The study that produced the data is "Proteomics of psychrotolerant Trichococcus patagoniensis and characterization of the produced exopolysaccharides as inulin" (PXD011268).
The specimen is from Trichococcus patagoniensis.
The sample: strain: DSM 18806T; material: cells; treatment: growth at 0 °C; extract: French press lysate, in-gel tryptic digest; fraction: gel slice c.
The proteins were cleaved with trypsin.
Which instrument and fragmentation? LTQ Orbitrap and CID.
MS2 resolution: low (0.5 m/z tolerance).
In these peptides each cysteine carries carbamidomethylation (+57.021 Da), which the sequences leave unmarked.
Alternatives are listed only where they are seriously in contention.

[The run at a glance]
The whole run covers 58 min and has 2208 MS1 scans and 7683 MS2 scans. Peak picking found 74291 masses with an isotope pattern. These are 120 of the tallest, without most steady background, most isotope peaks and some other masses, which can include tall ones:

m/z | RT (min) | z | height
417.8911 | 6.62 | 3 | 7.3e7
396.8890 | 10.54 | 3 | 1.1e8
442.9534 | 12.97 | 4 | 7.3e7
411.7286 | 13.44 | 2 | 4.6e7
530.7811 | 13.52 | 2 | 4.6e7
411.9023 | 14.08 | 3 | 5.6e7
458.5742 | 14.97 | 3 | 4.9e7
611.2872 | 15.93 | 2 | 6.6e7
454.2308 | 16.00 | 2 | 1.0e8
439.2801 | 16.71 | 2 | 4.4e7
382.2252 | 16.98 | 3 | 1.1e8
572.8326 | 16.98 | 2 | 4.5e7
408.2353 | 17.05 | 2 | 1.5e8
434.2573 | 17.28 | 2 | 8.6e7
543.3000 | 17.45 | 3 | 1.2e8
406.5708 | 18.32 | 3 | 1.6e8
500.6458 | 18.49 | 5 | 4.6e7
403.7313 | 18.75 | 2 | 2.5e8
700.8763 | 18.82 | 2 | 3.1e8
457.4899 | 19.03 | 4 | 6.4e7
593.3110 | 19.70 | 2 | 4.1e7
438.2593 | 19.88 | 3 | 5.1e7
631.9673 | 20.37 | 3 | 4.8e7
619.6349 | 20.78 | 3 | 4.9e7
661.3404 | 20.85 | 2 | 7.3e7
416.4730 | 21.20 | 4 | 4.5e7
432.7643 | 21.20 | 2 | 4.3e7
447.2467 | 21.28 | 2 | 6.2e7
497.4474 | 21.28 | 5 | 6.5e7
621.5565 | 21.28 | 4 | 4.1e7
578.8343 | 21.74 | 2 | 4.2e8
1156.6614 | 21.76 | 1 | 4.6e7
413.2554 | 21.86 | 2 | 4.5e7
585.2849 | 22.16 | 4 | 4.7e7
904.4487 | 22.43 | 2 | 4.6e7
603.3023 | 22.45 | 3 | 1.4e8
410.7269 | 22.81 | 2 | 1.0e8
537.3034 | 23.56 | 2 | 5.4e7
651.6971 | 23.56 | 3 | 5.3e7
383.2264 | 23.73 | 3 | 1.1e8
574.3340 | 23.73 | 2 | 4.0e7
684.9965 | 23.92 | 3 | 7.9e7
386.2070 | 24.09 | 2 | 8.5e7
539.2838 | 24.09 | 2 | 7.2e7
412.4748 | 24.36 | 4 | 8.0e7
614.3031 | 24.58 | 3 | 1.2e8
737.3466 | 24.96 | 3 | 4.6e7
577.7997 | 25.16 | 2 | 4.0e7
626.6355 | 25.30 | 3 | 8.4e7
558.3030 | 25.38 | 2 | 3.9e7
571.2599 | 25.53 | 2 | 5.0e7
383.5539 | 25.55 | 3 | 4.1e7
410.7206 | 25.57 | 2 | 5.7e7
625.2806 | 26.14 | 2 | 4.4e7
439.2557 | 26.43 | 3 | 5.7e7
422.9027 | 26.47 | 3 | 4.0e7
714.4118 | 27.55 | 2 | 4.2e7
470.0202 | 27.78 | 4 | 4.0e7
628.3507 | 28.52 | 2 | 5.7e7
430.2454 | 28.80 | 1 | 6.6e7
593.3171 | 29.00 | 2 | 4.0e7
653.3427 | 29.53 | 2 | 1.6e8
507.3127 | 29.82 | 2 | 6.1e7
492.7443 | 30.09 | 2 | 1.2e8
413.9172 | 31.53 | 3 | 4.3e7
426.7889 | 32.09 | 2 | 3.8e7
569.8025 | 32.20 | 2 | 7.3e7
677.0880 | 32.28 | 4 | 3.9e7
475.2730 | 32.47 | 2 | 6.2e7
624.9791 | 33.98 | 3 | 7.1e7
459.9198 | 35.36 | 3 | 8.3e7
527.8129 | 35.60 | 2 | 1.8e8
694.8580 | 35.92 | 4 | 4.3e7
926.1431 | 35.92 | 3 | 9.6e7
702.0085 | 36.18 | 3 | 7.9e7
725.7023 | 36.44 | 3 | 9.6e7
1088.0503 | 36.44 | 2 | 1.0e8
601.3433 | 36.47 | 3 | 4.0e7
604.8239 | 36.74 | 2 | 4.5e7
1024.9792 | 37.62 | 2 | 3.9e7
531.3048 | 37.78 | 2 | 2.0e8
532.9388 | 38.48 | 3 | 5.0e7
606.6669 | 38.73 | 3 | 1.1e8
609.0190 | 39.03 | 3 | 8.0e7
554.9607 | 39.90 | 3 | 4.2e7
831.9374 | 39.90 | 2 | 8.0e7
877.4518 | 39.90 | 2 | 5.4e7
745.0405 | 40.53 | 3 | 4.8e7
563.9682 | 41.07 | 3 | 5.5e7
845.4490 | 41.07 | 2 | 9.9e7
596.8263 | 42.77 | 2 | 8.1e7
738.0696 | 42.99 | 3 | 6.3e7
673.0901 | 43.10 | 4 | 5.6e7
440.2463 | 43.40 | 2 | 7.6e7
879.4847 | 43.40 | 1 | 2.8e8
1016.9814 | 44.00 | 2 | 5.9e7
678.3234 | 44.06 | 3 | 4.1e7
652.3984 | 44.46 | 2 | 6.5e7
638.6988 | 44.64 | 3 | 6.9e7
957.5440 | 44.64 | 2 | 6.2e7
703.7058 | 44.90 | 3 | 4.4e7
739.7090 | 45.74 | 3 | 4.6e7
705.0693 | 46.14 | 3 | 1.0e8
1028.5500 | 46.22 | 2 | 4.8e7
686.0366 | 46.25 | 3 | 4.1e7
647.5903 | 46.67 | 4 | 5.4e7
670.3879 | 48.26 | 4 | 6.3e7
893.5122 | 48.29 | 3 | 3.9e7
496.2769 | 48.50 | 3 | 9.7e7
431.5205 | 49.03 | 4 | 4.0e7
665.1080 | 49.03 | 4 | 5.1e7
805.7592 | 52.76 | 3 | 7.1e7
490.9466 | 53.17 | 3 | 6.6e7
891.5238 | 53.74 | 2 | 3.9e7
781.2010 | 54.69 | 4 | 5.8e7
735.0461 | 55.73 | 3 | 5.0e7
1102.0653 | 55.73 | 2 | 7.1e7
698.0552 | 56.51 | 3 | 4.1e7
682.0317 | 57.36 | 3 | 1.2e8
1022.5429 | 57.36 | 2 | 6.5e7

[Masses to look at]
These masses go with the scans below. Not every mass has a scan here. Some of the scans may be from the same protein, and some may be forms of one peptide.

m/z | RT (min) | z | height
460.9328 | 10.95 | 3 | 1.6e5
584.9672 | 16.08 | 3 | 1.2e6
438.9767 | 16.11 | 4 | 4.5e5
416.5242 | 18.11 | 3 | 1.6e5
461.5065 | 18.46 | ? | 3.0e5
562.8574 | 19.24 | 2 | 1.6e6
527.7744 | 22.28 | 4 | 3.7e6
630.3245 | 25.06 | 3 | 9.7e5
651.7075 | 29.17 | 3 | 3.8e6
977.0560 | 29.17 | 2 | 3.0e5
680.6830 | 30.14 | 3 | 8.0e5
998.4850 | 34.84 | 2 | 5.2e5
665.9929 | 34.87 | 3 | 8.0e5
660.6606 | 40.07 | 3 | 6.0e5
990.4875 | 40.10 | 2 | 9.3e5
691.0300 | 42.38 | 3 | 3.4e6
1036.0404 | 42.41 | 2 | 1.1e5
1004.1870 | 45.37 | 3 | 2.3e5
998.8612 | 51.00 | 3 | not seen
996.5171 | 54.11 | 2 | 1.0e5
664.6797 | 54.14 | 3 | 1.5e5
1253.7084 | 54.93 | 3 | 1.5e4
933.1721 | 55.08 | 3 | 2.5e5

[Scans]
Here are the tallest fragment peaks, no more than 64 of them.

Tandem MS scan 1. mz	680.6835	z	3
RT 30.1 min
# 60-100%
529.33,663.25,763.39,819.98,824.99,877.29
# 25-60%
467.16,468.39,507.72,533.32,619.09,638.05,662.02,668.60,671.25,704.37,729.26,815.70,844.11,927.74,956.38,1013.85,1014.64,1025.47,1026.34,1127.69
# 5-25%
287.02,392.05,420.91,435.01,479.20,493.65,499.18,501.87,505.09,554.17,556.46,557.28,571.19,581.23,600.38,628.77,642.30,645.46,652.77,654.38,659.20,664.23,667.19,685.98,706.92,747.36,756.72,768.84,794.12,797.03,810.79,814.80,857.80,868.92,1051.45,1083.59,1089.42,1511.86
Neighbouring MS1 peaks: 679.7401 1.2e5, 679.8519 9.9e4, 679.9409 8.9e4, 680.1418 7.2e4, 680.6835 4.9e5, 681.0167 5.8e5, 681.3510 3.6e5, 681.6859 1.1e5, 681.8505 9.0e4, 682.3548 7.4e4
Marked peaks:
287.02: b4
392.05: y3
479.20: y8^2+
507.72: y9^2+
529.33: y4
533.32: b11-H2O^2+
600.38: a7
628.77: y11^2+
638.05: y17^3+
642.30: y5
662.02: y18^3+
706.92: y12^2+
729.26: y6
747.36: b15-H2O^2+
756.72: b15^2+
763.39: y13^2+
819.98: y14^2+
824.99: b16^2+
877.29: y15^2+
927.74: y16^2+
956.38: y17^2+
1026.34: b10
1083.59: b11
1511.86: b15
Suggested sequence: GAGTDIIRIEGVESLHGCR
How sure: 99%
Competing matches: none close
Protein: UDP-N-acetylglucosamine 1-carboxyvinyltransferase (murA, A0A2T5IF24)

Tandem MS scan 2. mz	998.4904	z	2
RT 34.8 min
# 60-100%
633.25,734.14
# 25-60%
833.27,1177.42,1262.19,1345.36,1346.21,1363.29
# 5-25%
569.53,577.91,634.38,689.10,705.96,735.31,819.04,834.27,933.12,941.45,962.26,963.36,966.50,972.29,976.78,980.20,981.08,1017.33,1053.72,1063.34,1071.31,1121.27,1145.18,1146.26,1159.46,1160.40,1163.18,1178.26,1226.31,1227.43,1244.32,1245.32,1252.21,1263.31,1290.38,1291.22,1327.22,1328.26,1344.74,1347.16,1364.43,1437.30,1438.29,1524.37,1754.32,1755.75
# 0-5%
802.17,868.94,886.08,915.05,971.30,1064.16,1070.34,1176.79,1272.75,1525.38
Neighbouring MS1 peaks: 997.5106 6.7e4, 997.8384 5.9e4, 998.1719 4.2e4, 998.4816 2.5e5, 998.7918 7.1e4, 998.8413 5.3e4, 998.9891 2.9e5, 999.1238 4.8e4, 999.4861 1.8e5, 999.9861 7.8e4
Marked peaks:
633.25: y5
634.38: y5 isotope
689.10: b6-NH3
705.96: b6
734.14: y6
735.31: y6 isotope
802.17: b7-NH3
819.04: b7
833.27: y7
834.27: y7 isotope
915.05: b8-H2O
933.12: b8
962.26: y8
963.36: y8 isotope
1017.33: b9-NH3
1063.34: y9
1064.16: y9 isotope
1145.18: b10-H2O
1159.46: y10-H2O
1160.40: y10-NH3
1163.18: b10
1177.42: y10
1178.26: y10 isotope
1244.32: b11-H2O
1245.32: b11-NH3
1262.19: b11
1263.31: b11 isotope
1290.38: y11
1291.22: y11 isotope
1345.36: b12-H2O
1346.21: b12-NH3
1347.16: b12-NH3 isotope
1363.29: b12
1364.43: b12 isotope
1437.30: y12
1438.29: y12 isotope
1524.37: y13
1525.38: y13 isotope
Suggested sequence: IQDDSFLNTEVTPEM[+15.9949]LK
How sure: 99%
Competing matches: none close
Protein: Chorismate synthase (aroC, A0A2T5IN05)

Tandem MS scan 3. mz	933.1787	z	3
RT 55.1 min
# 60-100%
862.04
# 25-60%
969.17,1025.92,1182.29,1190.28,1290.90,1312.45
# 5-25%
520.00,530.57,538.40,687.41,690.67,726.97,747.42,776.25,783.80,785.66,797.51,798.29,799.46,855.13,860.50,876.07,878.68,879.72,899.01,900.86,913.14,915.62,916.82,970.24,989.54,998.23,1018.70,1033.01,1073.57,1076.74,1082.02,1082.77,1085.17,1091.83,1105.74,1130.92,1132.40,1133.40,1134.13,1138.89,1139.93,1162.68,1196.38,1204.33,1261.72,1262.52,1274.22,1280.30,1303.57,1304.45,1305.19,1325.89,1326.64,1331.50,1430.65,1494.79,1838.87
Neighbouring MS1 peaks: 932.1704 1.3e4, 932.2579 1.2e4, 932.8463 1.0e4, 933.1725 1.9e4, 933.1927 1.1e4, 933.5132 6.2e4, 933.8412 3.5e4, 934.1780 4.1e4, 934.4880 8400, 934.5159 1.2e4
Marked peaks:
747.42: y7
783.80: b14^2+
860.50: y8
862.04: y23^3+
900.86: y16^2+
913.14: b16^2+
969.17: b17^2+
1025.92: b18^2+
1073.57: b19-H2O^2+
1082.77: b19^2+
1262.52: b22^2+
1290.90: b23^2+
1326.64: b24^2+
Suggested sequence: TIIENVAKEPEIIDVCILLNNMGAK
How sure: 85%
Competing matches: none close
Protein: UDP-N-acetylglucosamine 1-carboxyvinyltransferase (murA, A0A2T5IF24)

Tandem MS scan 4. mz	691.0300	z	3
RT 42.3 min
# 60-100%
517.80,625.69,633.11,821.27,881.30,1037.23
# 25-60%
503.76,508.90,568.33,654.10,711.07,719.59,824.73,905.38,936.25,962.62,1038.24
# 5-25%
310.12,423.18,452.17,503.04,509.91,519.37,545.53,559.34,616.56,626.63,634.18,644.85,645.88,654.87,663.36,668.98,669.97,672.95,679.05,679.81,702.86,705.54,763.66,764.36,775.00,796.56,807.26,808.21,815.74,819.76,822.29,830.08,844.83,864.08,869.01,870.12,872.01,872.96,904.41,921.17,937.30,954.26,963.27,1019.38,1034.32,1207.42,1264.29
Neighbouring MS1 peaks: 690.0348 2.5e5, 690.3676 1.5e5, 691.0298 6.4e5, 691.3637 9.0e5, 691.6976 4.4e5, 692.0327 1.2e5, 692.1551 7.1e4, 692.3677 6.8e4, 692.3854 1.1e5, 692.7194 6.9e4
Marked peaks:
310.12: y2
423.18: y3
452.17: b10-H2O^2+
517.80: b11^2+
559.34: b12-H2O^2+
568.33: b12^2+
616.56: b13-H2O^2+
625.69: b13^2+
633.11: y5
634.18: y5 isotope
654.10: b14^2+
719.59: b15^2+
764.36: y6
807.26: b8
808.21: b8 isotope
815.74: b17-H2O^2+
821.27: y7
822.29: y7 isotope
824.73: b17^2+
864.08: b9
881.30: b18^2+
921.17: b10
936.25: y8
937.30: y8 isotope
962.62: b19^2+
1019.38: y9-H2O
1034.32: b11
1037.23: y9
1038.24: y9 isotope
1207.42: y11
1264.29: y12
Suggested sequence: TNHNGGILGGITDGMPIIYK
How sure: 99%
Competing matches: none close
Protein: Chorismate synthase (aroC, A0A2T5IN05)

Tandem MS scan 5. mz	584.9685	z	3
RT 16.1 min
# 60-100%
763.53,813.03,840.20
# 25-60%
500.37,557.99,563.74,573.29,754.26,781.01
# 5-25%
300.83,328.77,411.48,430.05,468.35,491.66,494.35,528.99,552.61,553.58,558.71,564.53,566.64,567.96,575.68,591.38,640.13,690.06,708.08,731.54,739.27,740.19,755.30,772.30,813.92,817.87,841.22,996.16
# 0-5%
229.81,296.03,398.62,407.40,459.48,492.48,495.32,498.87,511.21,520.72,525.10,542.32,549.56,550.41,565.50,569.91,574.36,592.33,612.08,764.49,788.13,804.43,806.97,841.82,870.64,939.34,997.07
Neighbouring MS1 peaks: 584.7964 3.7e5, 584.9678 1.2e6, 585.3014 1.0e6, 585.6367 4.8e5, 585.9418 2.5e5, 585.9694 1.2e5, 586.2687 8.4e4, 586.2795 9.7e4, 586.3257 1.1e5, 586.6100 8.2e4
Marked peaks:
407.40: b7^2+
491.66: b9-H2O^2+ or b9-NH3^2+
494.35: y4
500.37: b9^2+
563.74: y10^2+
591.38: y5
592.33: y5 isotope
690.06: y12^2+
731.54: b13-H2O^2+
754.26: y6
755.30: y6 isotope
763.53: y13^2+
781.01: b14-H2O^2+
813.03: y14^2+
Suggested sequence: KVM[+15.9949]RPGQADYPGYVR
How sure: 99%
Competing matches: none close
Protein: Chorismate synthase (aroC, A0A2T5IN05)

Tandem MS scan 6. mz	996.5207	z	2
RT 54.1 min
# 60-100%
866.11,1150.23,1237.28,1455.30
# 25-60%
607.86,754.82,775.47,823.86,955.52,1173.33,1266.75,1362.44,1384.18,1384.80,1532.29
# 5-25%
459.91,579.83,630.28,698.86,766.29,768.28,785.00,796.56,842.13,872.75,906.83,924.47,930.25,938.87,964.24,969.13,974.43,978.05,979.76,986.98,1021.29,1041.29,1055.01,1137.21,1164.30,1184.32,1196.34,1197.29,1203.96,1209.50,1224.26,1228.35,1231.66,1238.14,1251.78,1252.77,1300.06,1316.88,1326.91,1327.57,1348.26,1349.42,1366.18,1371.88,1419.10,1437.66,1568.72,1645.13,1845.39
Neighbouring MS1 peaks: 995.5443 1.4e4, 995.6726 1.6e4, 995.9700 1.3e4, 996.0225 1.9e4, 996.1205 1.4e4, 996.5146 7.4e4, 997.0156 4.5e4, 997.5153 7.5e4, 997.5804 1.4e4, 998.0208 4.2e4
Marked peaks:
459.91: y4
607.86: b5
630.28: y6
842.13: b7
866.11: y15^2+
1150.23: y10
1237.28: y11
1238.14: y11 isotope
1362.44: b11
1384.18: y12
1455.30: y13
1532.29: b13
Suggested sequence: IFYLAM[+15.9949]SPEFFGIIAEK
How sure: 99%
Competing matches: none close
Protein: Glucose-6-phosphate 1-dehydrogenase (zwf, A0A2T5ILC9)

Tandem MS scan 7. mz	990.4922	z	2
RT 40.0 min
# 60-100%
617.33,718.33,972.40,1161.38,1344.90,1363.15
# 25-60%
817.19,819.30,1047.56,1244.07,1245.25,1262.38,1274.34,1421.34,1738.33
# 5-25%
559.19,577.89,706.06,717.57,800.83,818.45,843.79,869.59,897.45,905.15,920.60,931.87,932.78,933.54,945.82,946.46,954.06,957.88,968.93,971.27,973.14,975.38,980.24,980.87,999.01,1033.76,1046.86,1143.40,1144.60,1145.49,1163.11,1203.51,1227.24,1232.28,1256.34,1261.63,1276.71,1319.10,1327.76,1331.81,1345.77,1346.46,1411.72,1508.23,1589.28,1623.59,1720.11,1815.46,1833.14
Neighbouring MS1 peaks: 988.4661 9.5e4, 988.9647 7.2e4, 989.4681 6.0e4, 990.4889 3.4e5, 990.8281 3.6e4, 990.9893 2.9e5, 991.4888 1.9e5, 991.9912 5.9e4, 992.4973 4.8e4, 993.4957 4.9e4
Against scan 2, the neutral mass is about 16.00 Da lighter. Recurring here: that scan's b6, b7 and b11. Moved by the same mass: that scan's y5 to 617.33, y6 to 718.33, y7 to 817.19, y8 to 946.46, y9 to 1047.56.
Marked peaks:
559.19: b5
617.33: y5
706.06: b6
718.33: y6
817.19: y7
819.30: b7
946.46: y8
1047.56: y9
1143.40: y10-H2O
1161.38: y10
1256.34: y11-H2O
1262.38: b11
1274.34: y11
1346.46: b12-NH3
1421.34: y12
1623.59: y14
1738.33: y15
Suggested sequence: IQDDSFLNTEVTPEMLK
How sure: 99%
Competing matches: none close
Protein: Chorismate synthase (aroC, A0A2T5IN05)

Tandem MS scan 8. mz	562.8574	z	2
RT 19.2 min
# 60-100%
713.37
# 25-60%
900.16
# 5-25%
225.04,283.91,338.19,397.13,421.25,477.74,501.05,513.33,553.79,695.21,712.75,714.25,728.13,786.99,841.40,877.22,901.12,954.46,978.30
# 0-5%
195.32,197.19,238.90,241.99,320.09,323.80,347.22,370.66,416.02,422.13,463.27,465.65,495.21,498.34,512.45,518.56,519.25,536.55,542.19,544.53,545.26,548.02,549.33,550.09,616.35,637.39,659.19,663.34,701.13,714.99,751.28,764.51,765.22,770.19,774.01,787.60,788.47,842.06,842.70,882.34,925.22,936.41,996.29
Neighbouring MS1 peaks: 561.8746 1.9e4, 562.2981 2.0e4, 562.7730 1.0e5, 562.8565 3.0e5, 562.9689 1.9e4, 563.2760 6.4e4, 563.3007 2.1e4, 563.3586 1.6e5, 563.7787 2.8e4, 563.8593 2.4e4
Marked peaks:
421.25: y8^2+
477.74: y9^2+
501.05: y5-H2O
513.33: y10^2+
519.25: y5
553.79: precursor-H2O^2+
616.35: y6
659.19: b7-H2O
695.21: y7-H2O
713.37: y7
714.25: y7 isotope
764.51: b8
841.40: y8
936.41: y9-H2O
954.46: y9
Suggested sequence: VAIKPPASITK
How sure: 99%
Competing matches: none close
Protein: Chorismate synthase (aroC, A0A2T5IN05)

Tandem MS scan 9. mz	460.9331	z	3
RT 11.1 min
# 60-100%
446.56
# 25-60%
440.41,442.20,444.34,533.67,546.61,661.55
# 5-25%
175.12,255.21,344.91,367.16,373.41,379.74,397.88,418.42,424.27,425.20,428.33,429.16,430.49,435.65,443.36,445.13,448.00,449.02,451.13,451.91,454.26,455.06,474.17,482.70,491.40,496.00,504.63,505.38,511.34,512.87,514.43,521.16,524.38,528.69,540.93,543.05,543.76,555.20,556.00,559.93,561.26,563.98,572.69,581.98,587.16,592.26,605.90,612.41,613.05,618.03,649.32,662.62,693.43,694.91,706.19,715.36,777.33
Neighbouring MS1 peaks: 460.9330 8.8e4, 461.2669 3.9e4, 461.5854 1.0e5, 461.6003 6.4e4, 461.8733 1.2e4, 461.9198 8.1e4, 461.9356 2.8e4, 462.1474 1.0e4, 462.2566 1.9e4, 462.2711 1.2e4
Marked peaks:
175.12: y1
373.41: y3
397.88: b8^2+
451.13: y9^2+
454.26: b9^2+
474.17: y4
587.16: y5
613.05: y12^2+
649.32: b6-NH3
715.36: y7
Suggested sequence: RRAPGQGALTTPR
How sure: 99%
Competing matches: none close
Protein: Chorismate synthase (aroC, A0A2T5IN05)

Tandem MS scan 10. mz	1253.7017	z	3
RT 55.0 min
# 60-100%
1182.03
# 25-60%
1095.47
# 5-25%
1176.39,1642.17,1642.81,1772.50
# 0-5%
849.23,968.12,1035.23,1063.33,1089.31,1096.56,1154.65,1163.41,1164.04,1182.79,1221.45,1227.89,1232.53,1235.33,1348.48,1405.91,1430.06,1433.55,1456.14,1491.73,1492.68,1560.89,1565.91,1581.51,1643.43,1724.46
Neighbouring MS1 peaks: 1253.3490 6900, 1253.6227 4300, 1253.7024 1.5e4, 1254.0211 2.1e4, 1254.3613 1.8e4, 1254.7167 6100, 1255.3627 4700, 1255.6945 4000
Marked peaks:
1063.33: b10
1095.47: y31^3+
1164.04: y22^2+
1176.39: b11
1182.03: y33^3+
1227.89: y23^2+
1348.48: y25^2+
1456.14: y27^2+
1491.73: y28^2+
1642.17: y31^2+
1772.50: y33^2+
Suggested sequence: TLPYPGFATDLQQPLTPLLLKASGEGTIVDTIYPK as its M+1 isotope
How sure: 85%
Competing matches: none close
Protein: UDP-N-acetylglucosamine 1-carboxyvinyltransferase (murA, A0A2T5IF24)

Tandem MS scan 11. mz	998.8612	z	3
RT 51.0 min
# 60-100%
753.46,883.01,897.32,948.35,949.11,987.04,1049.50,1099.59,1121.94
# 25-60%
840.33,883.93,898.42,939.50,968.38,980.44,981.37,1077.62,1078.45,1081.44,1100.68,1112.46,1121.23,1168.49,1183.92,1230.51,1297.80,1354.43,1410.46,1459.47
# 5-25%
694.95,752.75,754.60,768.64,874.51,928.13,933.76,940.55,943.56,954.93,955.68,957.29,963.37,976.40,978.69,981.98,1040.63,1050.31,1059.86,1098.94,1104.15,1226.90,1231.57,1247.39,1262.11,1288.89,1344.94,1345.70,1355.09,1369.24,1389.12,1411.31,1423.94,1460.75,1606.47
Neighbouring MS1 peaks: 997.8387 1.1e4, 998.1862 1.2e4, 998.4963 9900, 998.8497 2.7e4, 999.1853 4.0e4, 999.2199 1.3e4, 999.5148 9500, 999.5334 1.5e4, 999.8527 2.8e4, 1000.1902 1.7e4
Marked peaks:
694.95: b12^2+
753.46: y7
754.60: y7 isotope
768.64: b13^2+
840.33: y8
883.01: b15^2+
897.32: y9
939.50: b16-H2O^2+
948.35: b16^2+
957.29: y18^2+
968.38: b8
980.44: y10-H2O
981.37: y10-NH3
1049.50: b18^2+
1078.45: b19^2+
1081.44: b9
1099.59: y11
1100.68: y11 isotope
1121.94: b20^2+
1168.49: b10
1183.92: y22^2+
1226.90: b22^2+
1230.51: y12
1231.57: y12 isotope
1247.39: y23^2+
1262.11: b23^2+
1297.80: b24^2+
1354.43: b25^2+
1369.24: y25^2+
1410.46: b26^2+
1459.47: y14
Suggested sequence: KEKDQPEILSGYFNDMTTGSPLAAIIR
How sure: 90%
Competing matches: none close
Protein: Chorismate synthase (aroC, A0A2T5IN05)

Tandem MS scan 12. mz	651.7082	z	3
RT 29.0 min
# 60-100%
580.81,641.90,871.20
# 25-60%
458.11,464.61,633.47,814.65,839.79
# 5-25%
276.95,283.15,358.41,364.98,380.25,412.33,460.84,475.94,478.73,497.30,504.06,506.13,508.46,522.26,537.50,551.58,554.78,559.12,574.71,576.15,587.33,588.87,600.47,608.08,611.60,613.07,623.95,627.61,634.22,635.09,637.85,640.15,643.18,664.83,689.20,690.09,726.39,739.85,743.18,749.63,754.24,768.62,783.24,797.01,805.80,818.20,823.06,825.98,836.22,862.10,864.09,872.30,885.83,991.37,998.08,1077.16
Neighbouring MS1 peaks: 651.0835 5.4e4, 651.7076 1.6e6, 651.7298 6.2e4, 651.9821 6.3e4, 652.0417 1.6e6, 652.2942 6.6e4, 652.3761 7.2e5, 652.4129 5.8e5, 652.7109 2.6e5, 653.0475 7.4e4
Marked peaks:
576.15: y6
600.47: y12^2+
739.85: b14^2+
814.65: y16^2+
839.79: b16^2+
862.10: y17-H2O^2+
871.20: y17^2+
Suggested sequence: LVIEGNKPLNGEITISGAK
How sure: 99%
Competing matches: none close
Protein: UDP-N-acetylglucosamine 1-carboxyvinyltransferase (murA, A0A2T5IF24)

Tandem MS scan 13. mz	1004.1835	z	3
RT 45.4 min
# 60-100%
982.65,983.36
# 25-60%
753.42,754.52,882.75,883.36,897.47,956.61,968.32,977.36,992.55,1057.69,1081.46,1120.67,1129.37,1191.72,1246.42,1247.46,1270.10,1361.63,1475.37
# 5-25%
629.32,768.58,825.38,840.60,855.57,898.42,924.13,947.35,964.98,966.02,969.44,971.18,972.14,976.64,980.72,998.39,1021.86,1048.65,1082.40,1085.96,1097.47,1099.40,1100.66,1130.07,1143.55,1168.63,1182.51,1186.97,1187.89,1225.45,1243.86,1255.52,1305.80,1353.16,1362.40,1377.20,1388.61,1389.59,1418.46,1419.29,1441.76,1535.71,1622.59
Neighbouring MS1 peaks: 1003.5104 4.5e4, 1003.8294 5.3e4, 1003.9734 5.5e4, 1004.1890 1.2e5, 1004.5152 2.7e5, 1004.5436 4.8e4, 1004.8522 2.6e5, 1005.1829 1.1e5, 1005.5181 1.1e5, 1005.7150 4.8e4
Relative to scan 11, the neutral mass is about 15.97 Da heavier. Shared peaks include scan 11's b8, b9, b10, b13^2+, b15^2+, y7, y9 and y11. Moved by the same mass, divided by the ion's charge: scan 11's b16^2+ to 956.61, b18^2+ to 1057.69, b19^2+ to 1085.96, b23^2+ to 1270.10, b24^2+ to 1305.80.
Marked peaks:
629.32: b5
753.42: y7
754.52: y7 isotope
768.58: b13^2+
825.38: b14^2+
882.75: b15^2+
897.47: y9
898.42: y9 isotope
947.35: b16-H2O^2+
956.61: b16^2+
968.32: b8
969.44: b8 isotope
1021.86: y19^2+
1057.69: b18^2+
1081.46: b9
1082.40: b9 isotope
1085.96: b19^2+
1099.40: y11
1129.37: b20^2+
1168.63: b10
1191.72: y22^2+
1225.45: b11
1246.42: y12
1247.46: y12 isotope
1255.52: y23^2+
1270.10: b23^2+
1305.80: b24^2+
1353.16: b25-H2O^2+
1361.63: y13
1377.20: y25^2+
1388.61: b12
1389.59: b12 isotope
1418.46: b26^2+
1441.76: y26^2+
1535.71: b13
1622.59: y15
Suggested sequence: KEKDQPEILSGYFNDM[+15.9949]TTGSPLAAIIR
How sure: 99%
Competing matches: none close
Protein: Chorismate synthase (aroC, A0A2T5IN05)

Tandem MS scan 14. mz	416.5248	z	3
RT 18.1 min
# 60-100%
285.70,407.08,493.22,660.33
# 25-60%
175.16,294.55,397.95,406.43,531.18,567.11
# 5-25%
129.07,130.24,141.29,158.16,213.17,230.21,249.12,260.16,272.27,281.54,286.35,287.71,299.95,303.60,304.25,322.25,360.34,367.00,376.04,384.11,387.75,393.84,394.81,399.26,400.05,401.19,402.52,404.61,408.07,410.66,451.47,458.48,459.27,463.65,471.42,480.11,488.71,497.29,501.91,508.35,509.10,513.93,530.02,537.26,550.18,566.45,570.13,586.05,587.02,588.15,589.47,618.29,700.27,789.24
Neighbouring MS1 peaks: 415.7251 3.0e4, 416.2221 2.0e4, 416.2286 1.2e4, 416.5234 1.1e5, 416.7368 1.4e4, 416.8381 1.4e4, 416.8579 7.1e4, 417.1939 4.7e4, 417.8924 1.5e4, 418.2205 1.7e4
Marked peaks:
129.07: a1
158.16: y1-NH3
175.16: y1
272.27: b2
285.70: y4-H2O^2+
294.55: y4^2+
304.25: y2-H2O
322.25: y2
410.66: precursor-H2O^3+
459.27: y3
463.65: b7^2+
488.71: y7^2+
660.33: b5
Suggested sequence: RDWSDEHFR
How sure: 99%
Competing matches: none close
Protein: Glucose-6-phosphate 1-dehydrogenase (zwf, A0A2T5ILC9)

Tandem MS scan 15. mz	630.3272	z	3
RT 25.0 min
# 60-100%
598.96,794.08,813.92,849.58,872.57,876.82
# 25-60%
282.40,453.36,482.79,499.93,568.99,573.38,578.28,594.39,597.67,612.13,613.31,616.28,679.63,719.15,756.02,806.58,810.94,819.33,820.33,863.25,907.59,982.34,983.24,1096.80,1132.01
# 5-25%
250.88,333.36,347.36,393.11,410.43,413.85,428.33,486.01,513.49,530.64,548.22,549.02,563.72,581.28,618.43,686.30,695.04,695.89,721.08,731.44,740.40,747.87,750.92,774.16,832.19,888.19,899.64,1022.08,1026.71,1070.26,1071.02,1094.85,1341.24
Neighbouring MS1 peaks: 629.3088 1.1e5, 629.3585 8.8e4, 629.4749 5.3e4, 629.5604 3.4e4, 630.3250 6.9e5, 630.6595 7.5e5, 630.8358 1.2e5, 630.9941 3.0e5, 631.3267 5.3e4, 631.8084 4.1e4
Marked peaks:
250.88: b2
393.11: y3
410.43: y7^2+
548.22: y9^2+
581.28: y5 or b5
597.67: y10^2+
695.04: b6
794.08: b7
819.33: y7
820.33: y7 isotope
876.82: y15^2+
982.34: y8
1070.26: b9
Suggested sequence: HLENSNVLYTHTSFVK
How sure: 99%
Competing matches: none close
Protein: Diacylglycerol kinase (C8U37_10692, A0A2T5IMB1)

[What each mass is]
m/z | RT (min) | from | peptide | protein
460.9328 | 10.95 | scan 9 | RRAPGQGALTTPR | aroC
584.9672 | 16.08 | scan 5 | KVM[+15.9949]RPGQADYPGYVR | aroC
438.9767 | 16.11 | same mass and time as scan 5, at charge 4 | KVM[+15.9949]RPGQADYPGYVR | aroC
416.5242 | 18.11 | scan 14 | RDWSDEHFR | zwf
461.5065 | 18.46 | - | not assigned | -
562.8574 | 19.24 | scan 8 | VAIKPPASITK | aroC
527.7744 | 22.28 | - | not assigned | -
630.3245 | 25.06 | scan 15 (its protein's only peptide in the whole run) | HLENSNVLYTHTSFVK | Diacylglycerol kinase (A0A2T5IMB1) (rests on one peptide)
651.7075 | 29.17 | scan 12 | LVIEGNKPLNGEITISGAK | murA
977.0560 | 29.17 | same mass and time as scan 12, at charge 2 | LVIEGNKPLNGEITISGAK | murA
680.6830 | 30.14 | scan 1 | GAGTDIIRIEGVESLHGCR | murA
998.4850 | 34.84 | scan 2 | IQDDSFLNTEVTPEM[+15.9949]LK | aroC
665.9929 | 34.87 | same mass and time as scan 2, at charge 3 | IQDDSFLNTEVTPEM[+15.9949]LK | aroC
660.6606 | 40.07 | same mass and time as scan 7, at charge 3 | IQDDSFLNTEVTPEMLK | aroC
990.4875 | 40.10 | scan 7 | IQDDSFLNTEVTPEMLK | aroC
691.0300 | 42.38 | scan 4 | TNHNGGILGGITDGMPIIYK | aroC
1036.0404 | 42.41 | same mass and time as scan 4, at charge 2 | TNHNGGILGGITDGMPIIYK | aroC
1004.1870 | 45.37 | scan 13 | KEKDQPEILSGYFNDM[+15.9949]TTGSPLAAIIR | aroC
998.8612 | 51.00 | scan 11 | KEKDQPEILSGYFNDMTTGSPLAAIIR | aroC
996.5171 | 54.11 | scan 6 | IFYLAM[+15.9949]SPEFFGIIAEK | zwf
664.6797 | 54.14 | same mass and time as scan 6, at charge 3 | IFYLAM[+15.9949]SPEFFGIIAEK | zwf
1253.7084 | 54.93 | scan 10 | TLPYPGFATDLQQPLTPLLLKASGEGTIVDTIYPK as its M+1 isotope | murA
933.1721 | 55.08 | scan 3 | TIIENVAKEPEIIDVCILLNNMGAK | murA

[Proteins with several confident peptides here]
- Scans 1, 3, 10 and 12: 4 peptides of UDP-N-acetylglucosamine 1-carboxyvinyltransferase (murA, A0A2T5IF24). These scans cover residues 4-22, 184-208, 211-229 and 299-333 of its 423 residues.
- Scans 2, 4, 5, 7, 8, 9, 11 and 13: 6 peptides of Chorismate synthase (aroC, A0A2T5IN05). These scans cover residues 46-85, 99-113, 162-178 and 281-311 of its 365 residues.
- Scans 6 and 14: 2 peptides of Glucose-6-phosphate 1-dehydrogenase (zwf, A0A2T5ILC9). These scans cover residues 48-56 and 114-130 of its 506 residues.